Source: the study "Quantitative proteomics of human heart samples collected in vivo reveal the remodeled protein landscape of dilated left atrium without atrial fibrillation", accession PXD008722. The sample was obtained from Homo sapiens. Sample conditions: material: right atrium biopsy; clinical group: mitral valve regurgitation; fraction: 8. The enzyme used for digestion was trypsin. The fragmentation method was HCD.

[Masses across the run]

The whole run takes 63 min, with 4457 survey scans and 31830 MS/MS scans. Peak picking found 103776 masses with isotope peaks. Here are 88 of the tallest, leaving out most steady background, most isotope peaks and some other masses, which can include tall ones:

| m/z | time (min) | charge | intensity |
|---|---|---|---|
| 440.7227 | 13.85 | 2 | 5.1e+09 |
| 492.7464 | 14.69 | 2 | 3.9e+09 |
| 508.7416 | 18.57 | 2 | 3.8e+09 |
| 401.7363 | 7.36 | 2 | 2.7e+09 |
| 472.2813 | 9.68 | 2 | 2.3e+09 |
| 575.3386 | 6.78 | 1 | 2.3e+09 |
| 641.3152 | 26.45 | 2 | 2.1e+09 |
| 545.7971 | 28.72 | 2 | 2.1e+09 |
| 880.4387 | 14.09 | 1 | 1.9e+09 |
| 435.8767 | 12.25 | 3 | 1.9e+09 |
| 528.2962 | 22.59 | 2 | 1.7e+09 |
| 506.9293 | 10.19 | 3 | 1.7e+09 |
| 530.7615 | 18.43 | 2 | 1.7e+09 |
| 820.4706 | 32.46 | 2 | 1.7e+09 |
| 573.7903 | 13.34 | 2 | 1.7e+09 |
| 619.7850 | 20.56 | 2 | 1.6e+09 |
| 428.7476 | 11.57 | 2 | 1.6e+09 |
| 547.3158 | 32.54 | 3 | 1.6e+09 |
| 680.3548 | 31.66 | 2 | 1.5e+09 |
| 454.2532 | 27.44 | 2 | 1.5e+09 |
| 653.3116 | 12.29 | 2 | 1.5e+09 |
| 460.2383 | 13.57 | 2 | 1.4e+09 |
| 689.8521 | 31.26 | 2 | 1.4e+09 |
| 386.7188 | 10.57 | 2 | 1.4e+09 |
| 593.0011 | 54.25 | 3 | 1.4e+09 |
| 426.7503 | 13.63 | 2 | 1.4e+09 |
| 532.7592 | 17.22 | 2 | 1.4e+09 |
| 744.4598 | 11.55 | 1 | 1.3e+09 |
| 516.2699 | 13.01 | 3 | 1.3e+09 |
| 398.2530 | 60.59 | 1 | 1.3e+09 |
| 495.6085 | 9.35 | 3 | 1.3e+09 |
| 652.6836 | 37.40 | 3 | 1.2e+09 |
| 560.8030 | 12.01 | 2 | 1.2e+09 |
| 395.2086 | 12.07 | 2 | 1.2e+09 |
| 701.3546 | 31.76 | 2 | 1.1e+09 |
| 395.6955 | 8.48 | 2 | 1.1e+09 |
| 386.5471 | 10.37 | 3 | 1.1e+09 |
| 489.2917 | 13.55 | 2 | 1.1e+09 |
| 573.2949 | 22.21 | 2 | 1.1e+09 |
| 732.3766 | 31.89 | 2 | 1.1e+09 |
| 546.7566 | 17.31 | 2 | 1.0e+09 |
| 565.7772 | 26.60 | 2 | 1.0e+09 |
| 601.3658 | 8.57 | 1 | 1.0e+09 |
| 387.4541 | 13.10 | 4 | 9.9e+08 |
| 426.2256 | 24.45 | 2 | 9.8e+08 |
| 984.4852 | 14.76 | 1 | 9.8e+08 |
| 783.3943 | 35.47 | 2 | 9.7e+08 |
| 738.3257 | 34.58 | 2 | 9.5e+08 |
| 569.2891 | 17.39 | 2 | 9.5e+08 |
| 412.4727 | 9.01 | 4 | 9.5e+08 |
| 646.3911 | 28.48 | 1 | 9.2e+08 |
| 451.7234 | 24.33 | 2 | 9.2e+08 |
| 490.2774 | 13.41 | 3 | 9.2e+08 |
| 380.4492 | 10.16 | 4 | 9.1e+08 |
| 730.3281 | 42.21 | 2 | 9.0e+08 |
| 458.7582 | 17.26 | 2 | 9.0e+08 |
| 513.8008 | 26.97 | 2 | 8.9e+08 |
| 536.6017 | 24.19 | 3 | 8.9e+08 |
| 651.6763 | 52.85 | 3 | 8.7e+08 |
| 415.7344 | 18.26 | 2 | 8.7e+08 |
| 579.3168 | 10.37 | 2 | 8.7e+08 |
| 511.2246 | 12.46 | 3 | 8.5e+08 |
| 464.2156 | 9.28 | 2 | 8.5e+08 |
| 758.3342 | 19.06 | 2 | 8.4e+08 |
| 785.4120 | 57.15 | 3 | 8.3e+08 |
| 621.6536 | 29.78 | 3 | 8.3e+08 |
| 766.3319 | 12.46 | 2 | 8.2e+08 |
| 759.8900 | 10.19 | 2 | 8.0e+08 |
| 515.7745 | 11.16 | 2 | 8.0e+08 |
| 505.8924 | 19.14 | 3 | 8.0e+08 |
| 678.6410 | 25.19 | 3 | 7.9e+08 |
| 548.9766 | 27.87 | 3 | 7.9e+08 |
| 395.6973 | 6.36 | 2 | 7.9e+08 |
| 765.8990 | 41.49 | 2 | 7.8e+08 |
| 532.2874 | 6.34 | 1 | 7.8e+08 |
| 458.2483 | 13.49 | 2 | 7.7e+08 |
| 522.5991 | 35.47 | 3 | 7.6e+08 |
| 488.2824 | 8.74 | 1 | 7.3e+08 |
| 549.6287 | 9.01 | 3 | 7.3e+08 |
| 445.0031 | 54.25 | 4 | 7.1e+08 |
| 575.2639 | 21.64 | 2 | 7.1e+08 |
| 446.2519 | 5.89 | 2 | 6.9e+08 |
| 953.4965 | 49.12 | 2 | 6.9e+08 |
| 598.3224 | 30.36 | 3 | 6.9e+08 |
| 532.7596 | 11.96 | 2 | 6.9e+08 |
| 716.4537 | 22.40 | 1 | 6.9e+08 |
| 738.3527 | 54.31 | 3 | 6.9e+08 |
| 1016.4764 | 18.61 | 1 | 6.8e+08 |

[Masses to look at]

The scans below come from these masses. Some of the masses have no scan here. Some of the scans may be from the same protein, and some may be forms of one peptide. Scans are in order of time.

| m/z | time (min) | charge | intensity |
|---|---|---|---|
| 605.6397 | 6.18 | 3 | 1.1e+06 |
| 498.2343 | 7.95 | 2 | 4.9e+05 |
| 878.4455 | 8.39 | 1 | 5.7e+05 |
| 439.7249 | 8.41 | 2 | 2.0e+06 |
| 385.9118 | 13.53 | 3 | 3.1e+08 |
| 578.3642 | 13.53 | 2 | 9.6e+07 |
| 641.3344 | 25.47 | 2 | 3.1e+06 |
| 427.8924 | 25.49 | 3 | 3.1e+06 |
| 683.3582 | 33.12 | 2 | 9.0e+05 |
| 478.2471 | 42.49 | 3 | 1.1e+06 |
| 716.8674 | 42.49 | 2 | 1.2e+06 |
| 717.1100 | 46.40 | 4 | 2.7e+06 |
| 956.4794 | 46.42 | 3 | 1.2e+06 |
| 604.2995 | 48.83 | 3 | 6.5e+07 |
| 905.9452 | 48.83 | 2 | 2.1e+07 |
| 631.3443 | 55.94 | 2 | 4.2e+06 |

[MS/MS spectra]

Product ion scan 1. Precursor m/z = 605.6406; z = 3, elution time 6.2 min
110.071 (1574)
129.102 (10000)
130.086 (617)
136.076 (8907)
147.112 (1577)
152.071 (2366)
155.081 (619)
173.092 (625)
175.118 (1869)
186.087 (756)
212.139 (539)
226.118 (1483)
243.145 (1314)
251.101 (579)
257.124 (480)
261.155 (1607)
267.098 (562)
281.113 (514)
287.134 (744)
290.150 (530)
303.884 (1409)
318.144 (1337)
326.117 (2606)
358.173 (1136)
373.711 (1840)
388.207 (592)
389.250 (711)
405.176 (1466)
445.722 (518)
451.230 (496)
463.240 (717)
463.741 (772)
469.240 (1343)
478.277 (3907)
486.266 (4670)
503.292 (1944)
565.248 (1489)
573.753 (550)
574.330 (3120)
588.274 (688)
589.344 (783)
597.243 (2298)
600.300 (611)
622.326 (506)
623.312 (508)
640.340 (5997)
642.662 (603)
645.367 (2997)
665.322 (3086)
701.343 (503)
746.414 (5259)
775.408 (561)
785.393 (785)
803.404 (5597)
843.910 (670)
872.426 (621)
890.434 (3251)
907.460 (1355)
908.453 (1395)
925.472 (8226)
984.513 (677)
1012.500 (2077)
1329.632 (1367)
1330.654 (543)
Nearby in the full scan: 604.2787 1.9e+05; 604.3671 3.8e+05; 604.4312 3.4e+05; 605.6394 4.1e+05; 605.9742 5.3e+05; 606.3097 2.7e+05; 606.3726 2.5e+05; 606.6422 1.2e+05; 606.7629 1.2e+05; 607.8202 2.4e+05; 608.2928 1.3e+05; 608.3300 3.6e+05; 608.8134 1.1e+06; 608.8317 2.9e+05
Ion assignments: no assignments
Rank 1: unassigned

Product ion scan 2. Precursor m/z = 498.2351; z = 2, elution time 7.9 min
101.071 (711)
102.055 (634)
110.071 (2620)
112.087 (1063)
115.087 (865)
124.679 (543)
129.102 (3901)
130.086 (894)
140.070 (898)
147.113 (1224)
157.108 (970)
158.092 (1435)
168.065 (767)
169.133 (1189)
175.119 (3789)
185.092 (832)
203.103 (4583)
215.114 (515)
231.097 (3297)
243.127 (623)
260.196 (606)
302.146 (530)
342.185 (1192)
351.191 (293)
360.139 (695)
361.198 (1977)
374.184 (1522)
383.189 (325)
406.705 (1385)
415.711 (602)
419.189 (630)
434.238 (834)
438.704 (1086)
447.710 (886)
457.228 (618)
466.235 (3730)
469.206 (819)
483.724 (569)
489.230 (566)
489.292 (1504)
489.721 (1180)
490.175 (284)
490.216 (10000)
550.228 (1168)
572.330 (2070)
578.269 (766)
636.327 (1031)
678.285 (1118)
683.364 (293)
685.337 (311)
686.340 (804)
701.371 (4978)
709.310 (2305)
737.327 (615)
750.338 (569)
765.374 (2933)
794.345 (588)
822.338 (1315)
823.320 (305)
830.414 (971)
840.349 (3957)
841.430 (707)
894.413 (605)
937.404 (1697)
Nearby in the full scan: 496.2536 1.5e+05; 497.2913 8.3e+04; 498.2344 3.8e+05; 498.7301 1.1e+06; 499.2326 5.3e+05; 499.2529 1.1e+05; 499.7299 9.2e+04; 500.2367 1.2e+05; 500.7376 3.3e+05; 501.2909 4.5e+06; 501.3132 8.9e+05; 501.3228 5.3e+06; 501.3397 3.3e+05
Ion assignments: y1 at 175.119; y2 at 361.198; y3 at 489.292; y4 at 636.327; y5 at 765.374; y5^2 at 383.189; y6 at 894.413; y6^2 at 447.710; b2 at 231.097; b3 at 360.139; y1-H2O at 157.108; y1-NH3 at 158.092; y4-CH4SO at 572.330; y5-CH4SO at 701.371; y5-CH4SO^2 at 351.191; y5-H2O^2 at 374.184; y6-CH4SO at 830.414; y6-CH4SO^2 at 415.711; y6-H2O^2 at 438.704; a2 at 203.103; prec-CH4SO^2 at 466.235; prec-H2O^2 at 489.230; prec-NH3^2 at 489.721; imm(E) at 102.055; imm(R-NH3) at 112.087
Rank 1: TEEM[+15.9949]KWR
Assignment confidence: confident

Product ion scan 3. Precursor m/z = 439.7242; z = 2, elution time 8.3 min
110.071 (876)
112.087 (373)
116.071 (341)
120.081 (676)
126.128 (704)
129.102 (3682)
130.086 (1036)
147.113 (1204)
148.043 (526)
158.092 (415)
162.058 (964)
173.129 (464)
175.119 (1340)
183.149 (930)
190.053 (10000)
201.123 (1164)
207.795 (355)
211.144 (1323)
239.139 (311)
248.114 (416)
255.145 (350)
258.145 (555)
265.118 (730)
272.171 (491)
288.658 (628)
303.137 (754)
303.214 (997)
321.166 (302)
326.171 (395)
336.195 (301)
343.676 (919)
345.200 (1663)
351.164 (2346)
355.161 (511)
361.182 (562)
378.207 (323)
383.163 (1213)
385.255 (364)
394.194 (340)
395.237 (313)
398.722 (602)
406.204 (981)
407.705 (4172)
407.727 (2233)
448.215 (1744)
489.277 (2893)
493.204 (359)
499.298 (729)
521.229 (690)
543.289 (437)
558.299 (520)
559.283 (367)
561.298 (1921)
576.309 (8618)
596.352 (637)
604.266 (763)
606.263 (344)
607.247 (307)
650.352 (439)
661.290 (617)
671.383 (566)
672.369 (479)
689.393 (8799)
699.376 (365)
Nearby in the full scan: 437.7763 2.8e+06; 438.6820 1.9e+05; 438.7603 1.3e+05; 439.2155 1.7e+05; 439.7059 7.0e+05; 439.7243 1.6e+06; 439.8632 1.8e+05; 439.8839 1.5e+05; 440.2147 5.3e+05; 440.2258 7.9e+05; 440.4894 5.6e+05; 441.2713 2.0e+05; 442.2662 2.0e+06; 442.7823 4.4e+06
Ion assignments: y1 at 147.113; y2 at 303.214; y4 at 489.277; y5 at 576.309; y5^2 at 288.658; y6 at 689.393; y6^2 at 345.200; b1 at 190.053; b2 at 303.137; y1-H2O at 129.102; y1-NH3 at 130.086; y5-H2O at 558.299; y5-NH3 at 559.283; y6-H2O at 671.383; y6-NH3 at 672.369; y6-H2O^2 at 336.195; b2-CH4SO at 239.139; b3-CH4SO at 326.171; a1 at 162.058; prec-CH4SO^2 at 407.727; internal LS-CO at 173.129; internal LS at 201.123; internal LSG at 258.145; imm(R-NH3) at 112.087
Rank 1: [+42.0106]-M[+15.9949]LSGERK
Assignment confidence: confident

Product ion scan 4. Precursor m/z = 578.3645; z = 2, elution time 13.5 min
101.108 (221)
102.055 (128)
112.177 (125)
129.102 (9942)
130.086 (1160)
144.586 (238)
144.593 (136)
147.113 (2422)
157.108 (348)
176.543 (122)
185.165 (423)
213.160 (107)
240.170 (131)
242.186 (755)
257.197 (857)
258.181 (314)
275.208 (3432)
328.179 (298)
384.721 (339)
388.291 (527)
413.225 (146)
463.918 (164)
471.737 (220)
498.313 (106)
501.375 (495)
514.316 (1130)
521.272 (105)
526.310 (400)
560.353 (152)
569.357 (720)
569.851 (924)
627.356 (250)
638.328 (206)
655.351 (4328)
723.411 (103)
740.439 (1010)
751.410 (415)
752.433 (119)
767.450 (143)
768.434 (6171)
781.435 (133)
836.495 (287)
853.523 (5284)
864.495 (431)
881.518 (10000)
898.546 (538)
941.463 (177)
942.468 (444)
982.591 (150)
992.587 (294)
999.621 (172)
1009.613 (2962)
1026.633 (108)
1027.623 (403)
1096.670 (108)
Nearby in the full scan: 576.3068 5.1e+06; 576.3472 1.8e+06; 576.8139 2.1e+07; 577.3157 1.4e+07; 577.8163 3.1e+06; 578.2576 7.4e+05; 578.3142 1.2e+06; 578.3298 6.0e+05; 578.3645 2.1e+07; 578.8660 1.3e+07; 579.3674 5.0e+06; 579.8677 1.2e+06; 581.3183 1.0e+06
Ion assignments: y1 at 147.113; y2 at 275.208; y3 at 388.291; y4 at 501.375; y9 at 999.621; b4 at 413.225; b5 at 526.310; b6 at 655.351; b6^2 at 328.179; b7 at 768.434; b7^2 at 384.721; b8 at 881.518; b9 at 1009.613; y1-H2O at 129.102; y1-NH3 at 130.086; y2-H2O at 257.197; y2-NH3 at 258.181; y9-NH3 at 982.591; b6-NH3 at 638.328; b7-NH3 at 751.410; b8-NH3 at 864.495; b9-NH3 at 992.587; a5 at 498.313; a6 at 627.356; a7 at 740.439; a8 at 853.523; prec-H2O^2 at 569.357; prec-NH3^2 at 569.851; internal IK at 242.186; imm(K) at 101.108; imm(E) at 102.055
Rank 1: RQGALELIKK
Assignment confidence: confident

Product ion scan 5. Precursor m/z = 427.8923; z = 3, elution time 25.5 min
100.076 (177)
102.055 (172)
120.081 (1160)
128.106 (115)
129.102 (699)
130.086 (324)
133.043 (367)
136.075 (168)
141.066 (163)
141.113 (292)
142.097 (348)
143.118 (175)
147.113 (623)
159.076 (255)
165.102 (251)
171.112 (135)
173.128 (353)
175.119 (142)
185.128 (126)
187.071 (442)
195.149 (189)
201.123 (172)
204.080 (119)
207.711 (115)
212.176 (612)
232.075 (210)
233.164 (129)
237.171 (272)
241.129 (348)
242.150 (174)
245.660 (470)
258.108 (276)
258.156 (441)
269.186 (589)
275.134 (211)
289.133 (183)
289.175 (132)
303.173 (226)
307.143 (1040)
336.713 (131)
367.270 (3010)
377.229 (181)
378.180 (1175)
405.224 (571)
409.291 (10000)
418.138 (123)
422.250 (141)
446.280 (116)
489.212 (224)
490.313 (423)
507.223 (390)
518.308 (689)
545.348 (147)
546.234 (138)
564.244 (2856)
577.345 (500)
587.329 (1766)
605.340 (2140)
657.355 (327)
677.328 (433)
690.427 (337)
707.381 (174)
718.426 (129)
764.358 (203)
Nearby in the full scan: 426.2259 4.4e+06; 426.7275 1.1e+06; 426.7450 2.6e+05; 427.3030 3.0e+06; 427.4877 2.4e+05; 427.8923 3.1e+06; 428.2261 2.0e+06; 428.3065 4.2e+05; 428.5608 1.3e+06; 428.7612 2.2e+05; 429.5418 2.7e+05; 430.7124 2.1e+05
Ion assignments: y1 at 147.113; y2 at 307.143; y3 at 378.180; y4 at 507.223; y5 at 564.244; y6 at 677.328; y7 at 764.358; b2 at 258.156; b3 at 405.224; b4 at 518.308; b5 at 605.340; b5^2 at 303.173; b6 at 718.426; y1-H2O at 129.102; y1-NH3 at 130.086; y2-H2O at 289.133; y4-H2O at 489.212; y5-H2O at 546.234; b2-NH3 at 241.129; b5-H2O at 587.329; a3 at 377.229; a4 at 490.313; a5 at 577.345; a6 at 690.427; internal GEA at 258.108; internal GEAC[+57.0215] at 418.138; imm(E) at 102.055; imm(F) at 120.081; imm(C(cam)) at 133.043
Rank 1: TRFISLGEAC[+57.0215]K
Assignment confidence: confident

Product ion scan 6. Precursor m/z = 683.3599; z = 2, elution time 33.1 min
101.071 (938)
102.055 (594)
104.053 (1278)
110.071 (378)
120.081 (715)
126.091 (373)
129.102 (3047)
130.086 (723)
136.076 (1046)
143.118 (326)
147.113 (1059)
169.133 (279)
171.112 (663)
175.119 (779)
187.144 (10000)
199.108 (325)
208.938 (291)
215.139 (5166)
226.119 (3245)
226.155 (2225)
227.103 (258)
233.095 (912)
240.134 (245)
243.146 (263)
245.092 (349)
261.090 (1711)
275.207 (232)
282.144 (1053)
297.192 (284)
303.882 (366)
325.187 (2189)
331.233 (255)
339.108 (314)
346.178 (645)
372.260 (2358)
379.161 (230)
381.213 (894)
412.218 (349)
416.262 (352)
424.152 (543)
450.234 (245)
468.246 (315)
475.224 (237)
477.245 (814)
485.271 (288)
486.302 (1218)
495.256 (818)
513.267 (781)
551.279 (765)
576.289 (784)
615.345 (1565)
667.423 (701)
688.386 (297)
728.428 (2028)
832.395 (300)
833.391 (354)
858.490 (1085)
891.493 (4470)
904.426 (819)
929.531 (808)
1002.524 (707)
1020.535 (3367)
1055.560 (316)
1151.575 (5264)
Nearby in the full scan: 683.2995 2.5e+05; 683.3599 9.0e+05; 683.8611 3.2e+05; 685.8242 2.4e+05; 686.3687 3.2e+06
Ion assignments: y1 at 147.113; y2 at 275.207; y3 at 372.260; y4 at 486.302; y5 at 615.345; y6 at 728.428; y7 at 891.493; y8 at 1020.535; y9 at 1151.575; y9^2 at 576.289; b2 at 215.139; b3 at 346.178; b4 at 475.224; y1-H2O at 129.102; y1-NH3 at 130.086; y8-H2O at 1002.524; a2 at 187.144; internal PK at 226.155; internal ME-CO at 233.095; internal ME at 261.090; internal MEY at 424.152; imm(E) at 102.055; imm(M) at 104.053; imm(Y) at 136.076
Rank 1: TLMEYLENPKK
Assignment confidence: confident

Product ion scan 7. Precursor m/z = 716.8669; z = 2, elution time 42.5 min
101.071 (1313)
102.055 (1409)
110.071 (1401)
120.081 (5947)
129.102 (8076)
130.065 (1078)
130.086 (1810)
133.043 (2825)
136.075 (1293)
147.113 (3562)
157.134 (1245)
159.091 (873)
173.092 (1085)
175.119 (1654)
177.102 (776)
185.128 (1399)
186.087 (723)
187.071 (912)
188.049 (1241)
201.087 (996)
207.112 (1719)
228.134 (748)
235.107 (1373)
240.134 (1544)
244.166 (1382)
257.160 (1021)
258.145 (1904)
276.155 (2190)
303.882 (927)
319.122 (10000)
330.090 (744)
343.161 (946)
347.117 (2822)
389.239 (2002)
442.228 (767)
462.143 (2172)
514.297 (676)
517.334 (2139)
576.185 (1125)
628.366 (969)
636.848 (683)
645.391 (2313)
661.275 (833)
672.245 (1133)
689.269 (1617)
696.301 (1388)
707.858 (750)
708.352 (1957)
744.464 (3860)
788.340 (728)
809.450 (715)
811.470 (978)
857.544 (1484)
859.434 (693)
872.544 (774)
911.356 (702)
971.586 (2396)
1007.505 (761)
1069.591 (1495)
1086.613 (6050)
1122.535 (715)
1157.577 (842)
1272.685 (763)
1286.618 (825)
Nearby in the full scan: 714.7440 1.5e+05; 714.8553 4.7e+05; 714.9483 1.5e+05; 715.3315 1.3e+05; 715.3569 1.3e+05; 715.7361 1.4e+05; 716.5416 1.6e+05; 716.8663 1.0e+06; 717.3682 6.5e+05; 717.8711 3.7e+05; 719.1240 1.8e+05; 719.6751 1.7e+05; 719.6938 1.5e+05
Ion assignments: y1 at 147.113; y2 at 276.155; y3 at 389.239; y4 at 517.334; y5 at 645.391; y6 at 744.464; y7 at 857.544; y8 at 971.586; y9 at 1086.613; y10 at 1272.685; y10^2 at 636.848; b2 at 347.117; b3 at 462.143; b4 at 576.185; b5 at 689.269; b6 at 788.340; b9 at 1157.577; b10 at 1286.618; y1-H2O at 129.102; y1-NH3 at 130.086; y2-H2O at 258.145; y5-NH3 at 628.366; y9-NH3 at 1069.591; b5-NH3 at 672.245; a1 at 133.043; a2 at 319.122; a5 at 661.275; prec-H2O^2 at 707.858; prec-NH3^2 at 708.352; internal NL at 228.134; internal QK at 257.160; internal DNL at 343.161; internal DNLV at 442.228; imm(Q) at 101.071; imm(E) at 102.055; imm(W) at 159.091
Rank 1: C[+57.0215]WDNLVQKLEK
Assignment confidence: confident

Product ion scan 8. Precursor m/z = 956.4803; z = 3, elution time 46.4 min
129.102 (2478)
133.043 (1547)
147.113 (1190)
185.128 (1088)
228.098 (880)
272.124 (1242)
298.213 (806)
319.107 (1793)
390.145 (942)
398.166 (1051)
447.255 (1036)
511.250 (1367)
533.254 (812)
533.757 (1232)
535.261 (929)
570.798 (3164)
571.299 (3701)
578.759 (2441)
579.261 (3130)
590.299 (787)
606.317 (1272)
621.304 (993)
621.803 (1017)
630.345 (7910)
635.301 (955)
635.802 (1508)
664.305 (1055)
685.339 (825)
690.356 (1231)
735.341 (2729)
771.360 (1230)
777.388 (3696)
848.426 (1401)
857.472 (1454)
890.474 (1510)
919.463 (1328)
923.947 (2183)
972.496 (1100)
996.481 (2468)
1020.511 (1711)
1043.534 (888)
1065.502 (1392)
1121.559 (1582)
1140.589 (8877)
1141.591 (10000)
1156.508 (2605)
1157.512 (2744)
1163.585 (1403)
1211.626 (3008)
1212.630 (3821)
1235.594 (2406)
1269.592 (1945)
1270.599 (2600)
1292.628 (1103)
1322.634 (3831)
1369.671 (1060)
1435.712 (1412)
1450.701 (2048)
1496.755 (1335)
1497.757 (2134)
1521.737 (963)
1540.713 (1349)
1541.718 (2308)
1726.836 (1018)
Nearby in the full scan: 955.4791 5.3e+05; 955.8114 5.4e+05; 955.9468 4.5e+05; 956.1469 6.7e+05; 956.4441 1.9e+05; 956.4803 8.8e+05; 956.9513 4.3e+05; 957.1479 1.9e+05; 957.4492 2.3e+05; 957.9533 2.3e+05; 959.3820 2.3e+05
Ion assignments: y1 at 147.113; y5 at 630.345; y7 at 857.472; y8 at 972.496; y9 at 1043.534; y10 at 1140.589; y10^2 at 570.798; y11 at 1211.626; y11^2 at 606.317; y14 at 1496.755; b2 at 185.128; b3 at 298.213; b9 at 996.481; b10 at 1156.508; b10^2 at 578.759; b11 at 1269.592; b11^2 at 635.301; b14 at 1540.713; y1-H2O at 129.102; internal VGD at 272.124; internal PADN at 398.166; internal PADNI at 511.250; imm(C(cam)) at 133.043; y10^2 isotope at 571.299; b10^2 isotope at 579.261; b11^2 isotope at 635.802; y10 isotope at 1141.591; b10 isotope at 1157.512; y11 isotope at 1212.630; b11 isotope at 1270.599; y14 isotope at 1497.757; b14 isotope at 1541.718
Rank 1: LALVHDM[+15.9949]AEC[+57.0215]IVGDIAPADNIPKEEK isolated at M+3
Assignment confidence: confident

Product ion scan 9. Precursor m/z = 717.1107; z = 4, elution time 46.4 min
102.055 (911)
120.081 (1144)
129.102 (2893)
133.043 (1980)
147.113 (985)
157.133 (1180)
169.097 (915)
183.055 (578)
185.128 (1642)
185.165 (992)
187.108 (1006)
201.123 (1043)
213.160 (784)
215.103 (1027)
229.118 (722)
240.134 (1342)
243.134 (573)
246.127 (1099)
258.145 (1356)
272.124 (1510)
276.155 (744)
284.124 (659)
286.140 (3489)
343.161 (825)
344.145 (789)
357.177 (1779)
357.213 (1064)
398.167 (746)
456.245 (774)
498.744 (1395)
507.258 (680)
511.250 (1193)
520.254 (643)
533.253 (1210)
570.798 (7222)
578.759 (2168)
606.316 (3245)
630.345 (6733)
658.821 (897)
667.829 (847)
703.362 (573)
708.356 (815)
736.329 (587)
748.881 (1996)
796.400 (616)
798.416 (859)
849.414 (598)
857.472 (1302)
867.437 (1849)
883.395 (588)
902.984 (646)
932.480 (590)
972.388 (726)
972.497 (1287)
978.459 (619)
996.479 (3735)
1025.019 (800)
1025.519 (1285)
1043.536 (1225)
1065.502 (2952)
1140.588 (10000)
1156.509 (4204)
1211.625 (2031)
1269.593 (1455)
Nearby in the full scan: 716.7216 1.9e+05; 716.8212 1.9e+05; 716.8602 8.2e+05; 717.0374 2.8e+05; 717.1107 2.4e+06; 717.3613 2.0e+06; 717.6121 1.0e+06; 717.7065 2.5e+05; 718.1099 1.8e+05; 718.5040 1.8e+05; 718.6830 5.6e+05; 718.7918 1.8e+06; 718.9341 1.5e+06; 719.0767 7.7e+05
Ion assignments: y1 at 147.113; y2 at 276.155; y5 at 630.345; y7 at 857.472; y8 at 972.497; y9 at 1043.536; y10 at 1140.588; y10^2 at 570.798; y11 at 1211.625; y11^2 at 606.316; y14^2 at 748.881; y15^2 at 798.416; b2 at 185.128; b7 at 796.400; b8 at 867.437; b9 at 996.479; b9^2 at 498.744; b10 at 1156.509; b10^2 at 578.759; b11 at 1269.593; y1-H2O at 129.102; y2-H2O at 258.145; y9-H2O at 1025.519; b9-CH4SO at 932.480; a2 at 157.133; internal AP at 169.097; internal LV-CO at 185.165; internal DI-CO at 201.123; internal LV at 213.160; internal DI at 229.118; internal APA at 240.134; internal VGD at 272.124; internal PAD at 284.124; internal GDI at 286.140; internal DNI at 343.161; internal GDIA at 357.177; internal PADN at 398.167; internal PADNI at 511.250; imm(E) at 102.055; imm(C(cam)) at 133.043
Rank 1: LALVHDM[+15.9949]AEC[+57.0215]IVGDIAPADNIPKEEK isolated at M+1
Assignment confidence: fairly confident

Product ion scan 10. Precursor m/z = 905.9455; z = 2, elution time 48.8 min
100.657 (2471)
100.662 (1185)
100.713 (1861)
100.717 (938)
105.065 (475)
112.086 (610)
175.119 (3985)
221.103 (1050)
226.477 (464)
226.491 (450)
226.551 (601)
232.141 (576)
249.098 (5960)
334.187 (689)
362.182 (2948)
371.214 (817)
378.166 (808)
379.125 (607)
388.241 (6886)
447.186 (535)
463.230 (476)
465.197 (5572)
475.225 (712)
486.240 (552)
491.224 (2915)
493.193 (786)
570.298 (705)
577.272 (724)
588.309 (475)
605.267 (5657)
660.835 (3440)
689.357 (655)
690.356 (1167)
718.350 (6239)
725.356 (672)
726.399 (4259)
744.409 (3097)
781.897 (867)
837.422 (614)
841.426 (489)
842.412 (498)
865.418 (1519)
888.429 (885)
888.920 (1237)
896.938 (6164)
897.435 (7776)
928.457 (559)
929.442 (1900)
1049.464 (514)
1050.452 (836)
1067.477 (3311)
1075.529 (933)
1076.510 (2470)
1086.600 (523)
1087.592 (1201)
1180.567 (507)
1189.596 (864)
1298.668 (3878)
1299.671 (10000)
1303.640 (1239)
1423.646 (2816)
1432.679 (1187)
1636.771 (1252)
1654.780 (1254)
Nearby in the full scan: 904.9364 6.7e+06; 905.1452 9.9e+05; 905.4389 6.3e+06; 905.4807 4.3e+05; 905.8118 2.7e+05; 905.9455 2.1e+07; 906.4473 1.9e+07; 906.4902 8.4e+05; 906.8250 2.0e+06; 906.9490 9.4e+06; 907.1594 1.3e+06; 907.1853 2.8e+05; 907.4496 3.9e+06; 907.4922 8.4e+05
Ion assignments: y1 at 175.119; y3 at 388.241; y6 at 744.409; y11^2 at 660.835; y12^2 at 725.356; y13^2 at 781.897; b2 at 249.098; b3 at 362.182; b4 at 491.224; b5 at 605.267; b6 at 718.350; b7 at 865.418; b9 at 1067.477; b10 at 1180.567; b12 at 1423.646; b14 at 1636.771; y3-NH3 at 371.214; y4-NH3 at 486.240; y6-H2O at 726.399; y7-H2O at 841.426; y7-NH3 at 842.412; y8-H2O at 928.457; y8-NH3 at 929.442; y9-H2O at 1075.529; y9-NH3 at 1076.510; y10-NH3 at 1189.596; y11-NH3 at 1303.640; y12-NH3 at 1432.679; b9-H2O at 1049.464; b9-NH3 at 1050.452; a2 at 221.103; a3 at 334.187; a4 at 463.230; a5 at 577.272; a6 at 690.356; a7 at 837.422; prec-H2O^2 at 896.938; prec-NH3^2 at 897.435; imm(R-NH3) at 112.086
Rank 1: [-17.0265]-QHIENLFSDLQDGRR
Assignment confidence: confident

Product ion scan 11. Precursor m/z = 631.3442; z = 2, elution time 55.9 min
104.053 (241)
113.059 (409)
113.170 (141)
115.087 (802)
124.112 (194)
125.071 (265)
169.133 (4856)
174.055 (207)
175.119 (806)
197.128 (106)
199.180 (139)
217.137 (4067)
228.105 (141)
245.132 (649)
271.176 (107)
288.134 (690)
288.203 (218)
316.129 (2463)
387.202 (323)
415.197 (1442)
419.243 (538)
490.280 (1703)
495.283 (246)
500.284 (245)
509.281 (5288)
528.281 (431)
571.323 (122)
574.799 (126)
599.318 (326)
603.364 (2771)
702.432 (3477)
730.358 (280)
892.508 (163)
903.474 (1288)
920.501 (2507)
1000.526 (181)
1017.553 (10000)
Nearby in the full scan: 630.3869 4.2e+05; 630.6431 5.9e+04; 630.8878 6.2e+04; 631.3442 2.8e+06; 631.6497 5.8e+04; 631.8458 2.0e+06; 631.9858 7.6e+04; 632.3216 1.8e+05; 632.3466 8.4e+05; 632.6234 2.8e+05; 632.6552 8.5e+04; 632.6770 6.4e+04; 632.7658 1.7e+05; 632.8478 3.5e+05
Ion assignments: y1 at 175.119; y2 at 288.203; y3 at 419.243; y4 at 490.280; y5 at 603.364; y6 at 702.432; y7 at 920.501; y8 at 1017.553; y8^2 at 509.281; y9^2 at 574.799; b2 at 245.132; y2-NH3 at 271.176; y7-NH3 at 903.474; y8-NH3 at 1000.526; a2 at 217.137; internal PW[+31.9898]-CO at 288.134; internal PW[+31.9898] at 316.129; internal PW[+31.9898]V at 415.197; internal PW[+31.9898]VL at 528.281; internal PW[+31.9898]VLA at 599.318; internal PW[+31.9898]VLAM at 730.358; imm(M) at 104.053
Rank 1: LMPW[+31.9898]VLAMIR
Assignment confidence: fairly confident

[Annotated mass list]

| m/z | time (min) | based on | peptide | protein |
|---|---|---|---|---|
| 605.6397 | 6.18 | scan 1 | no label | - |
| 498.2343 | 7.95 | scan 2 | TEEM[+15.9949]KWR | PTGES2 |
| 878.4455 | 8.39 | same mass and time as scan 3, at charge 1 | [+42.0106]-M[+15.9949]LSGERK | RASIP1 |
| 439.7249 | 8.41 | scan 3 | [+42.0106]-M[+15.9949]LSGERK | RASIP1 |
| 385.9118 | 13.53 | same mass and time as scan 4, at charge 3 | RQGALELIKK | C3 |
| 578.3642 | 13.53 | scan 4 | RQGALELIKK | C3 |
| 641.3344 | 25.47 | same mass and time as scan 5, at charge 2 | TRFISLGEAC[+57.0215]K | C3 |
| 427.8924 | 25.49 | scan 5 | TRFISLGEAC[+57.0215]K | C3 |
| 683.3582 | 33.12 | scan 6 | TLMEYLENPKK | CYCS |
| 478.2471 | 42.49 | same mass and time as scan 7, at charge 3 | C[+57.0215]WDNLVQKLEK | DMD |
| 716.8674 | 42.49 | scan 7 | C[+57.0215]WDNLVQKLEK | DMD |
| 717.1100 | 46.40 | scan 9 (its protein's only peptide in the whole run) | LALVHDM[+15.9949]AEC[+57.0215]IVGDIAPADNIPKEEK isolated at M+1 | HDDC2 (rests on one peptide) |
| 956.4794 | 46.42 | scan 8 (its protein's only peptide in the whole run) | LALVHDM[+15.9949]AEC[+57.0215]IVGDIAPADNIPKEEK isolated at M+3 | HDDC2 (rests on one peptide) |
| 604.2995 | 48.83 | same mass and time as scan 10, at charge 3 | [-17.0265]-QHIENLFSDLQDGRR | DMD |
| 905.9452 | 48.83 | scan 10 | [-17.0265]-QHIENLFSDLQDGRR | DMD |
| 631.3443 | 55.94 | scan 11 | LMPW[+31.9898]VLAMIR | GSTT1 |

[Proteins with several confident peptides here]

- Scans 4 and 5: 2 peptides of Complement C3 (C3, P01024). These scans cover residues 711-721 and 1042-1051 of its 1663 residues.
- Scans 7 and 10: 2 peptides of Dystrophin (DMD, P11532). These scans cover residues 35-49 and 650-660 of its 3685 residues.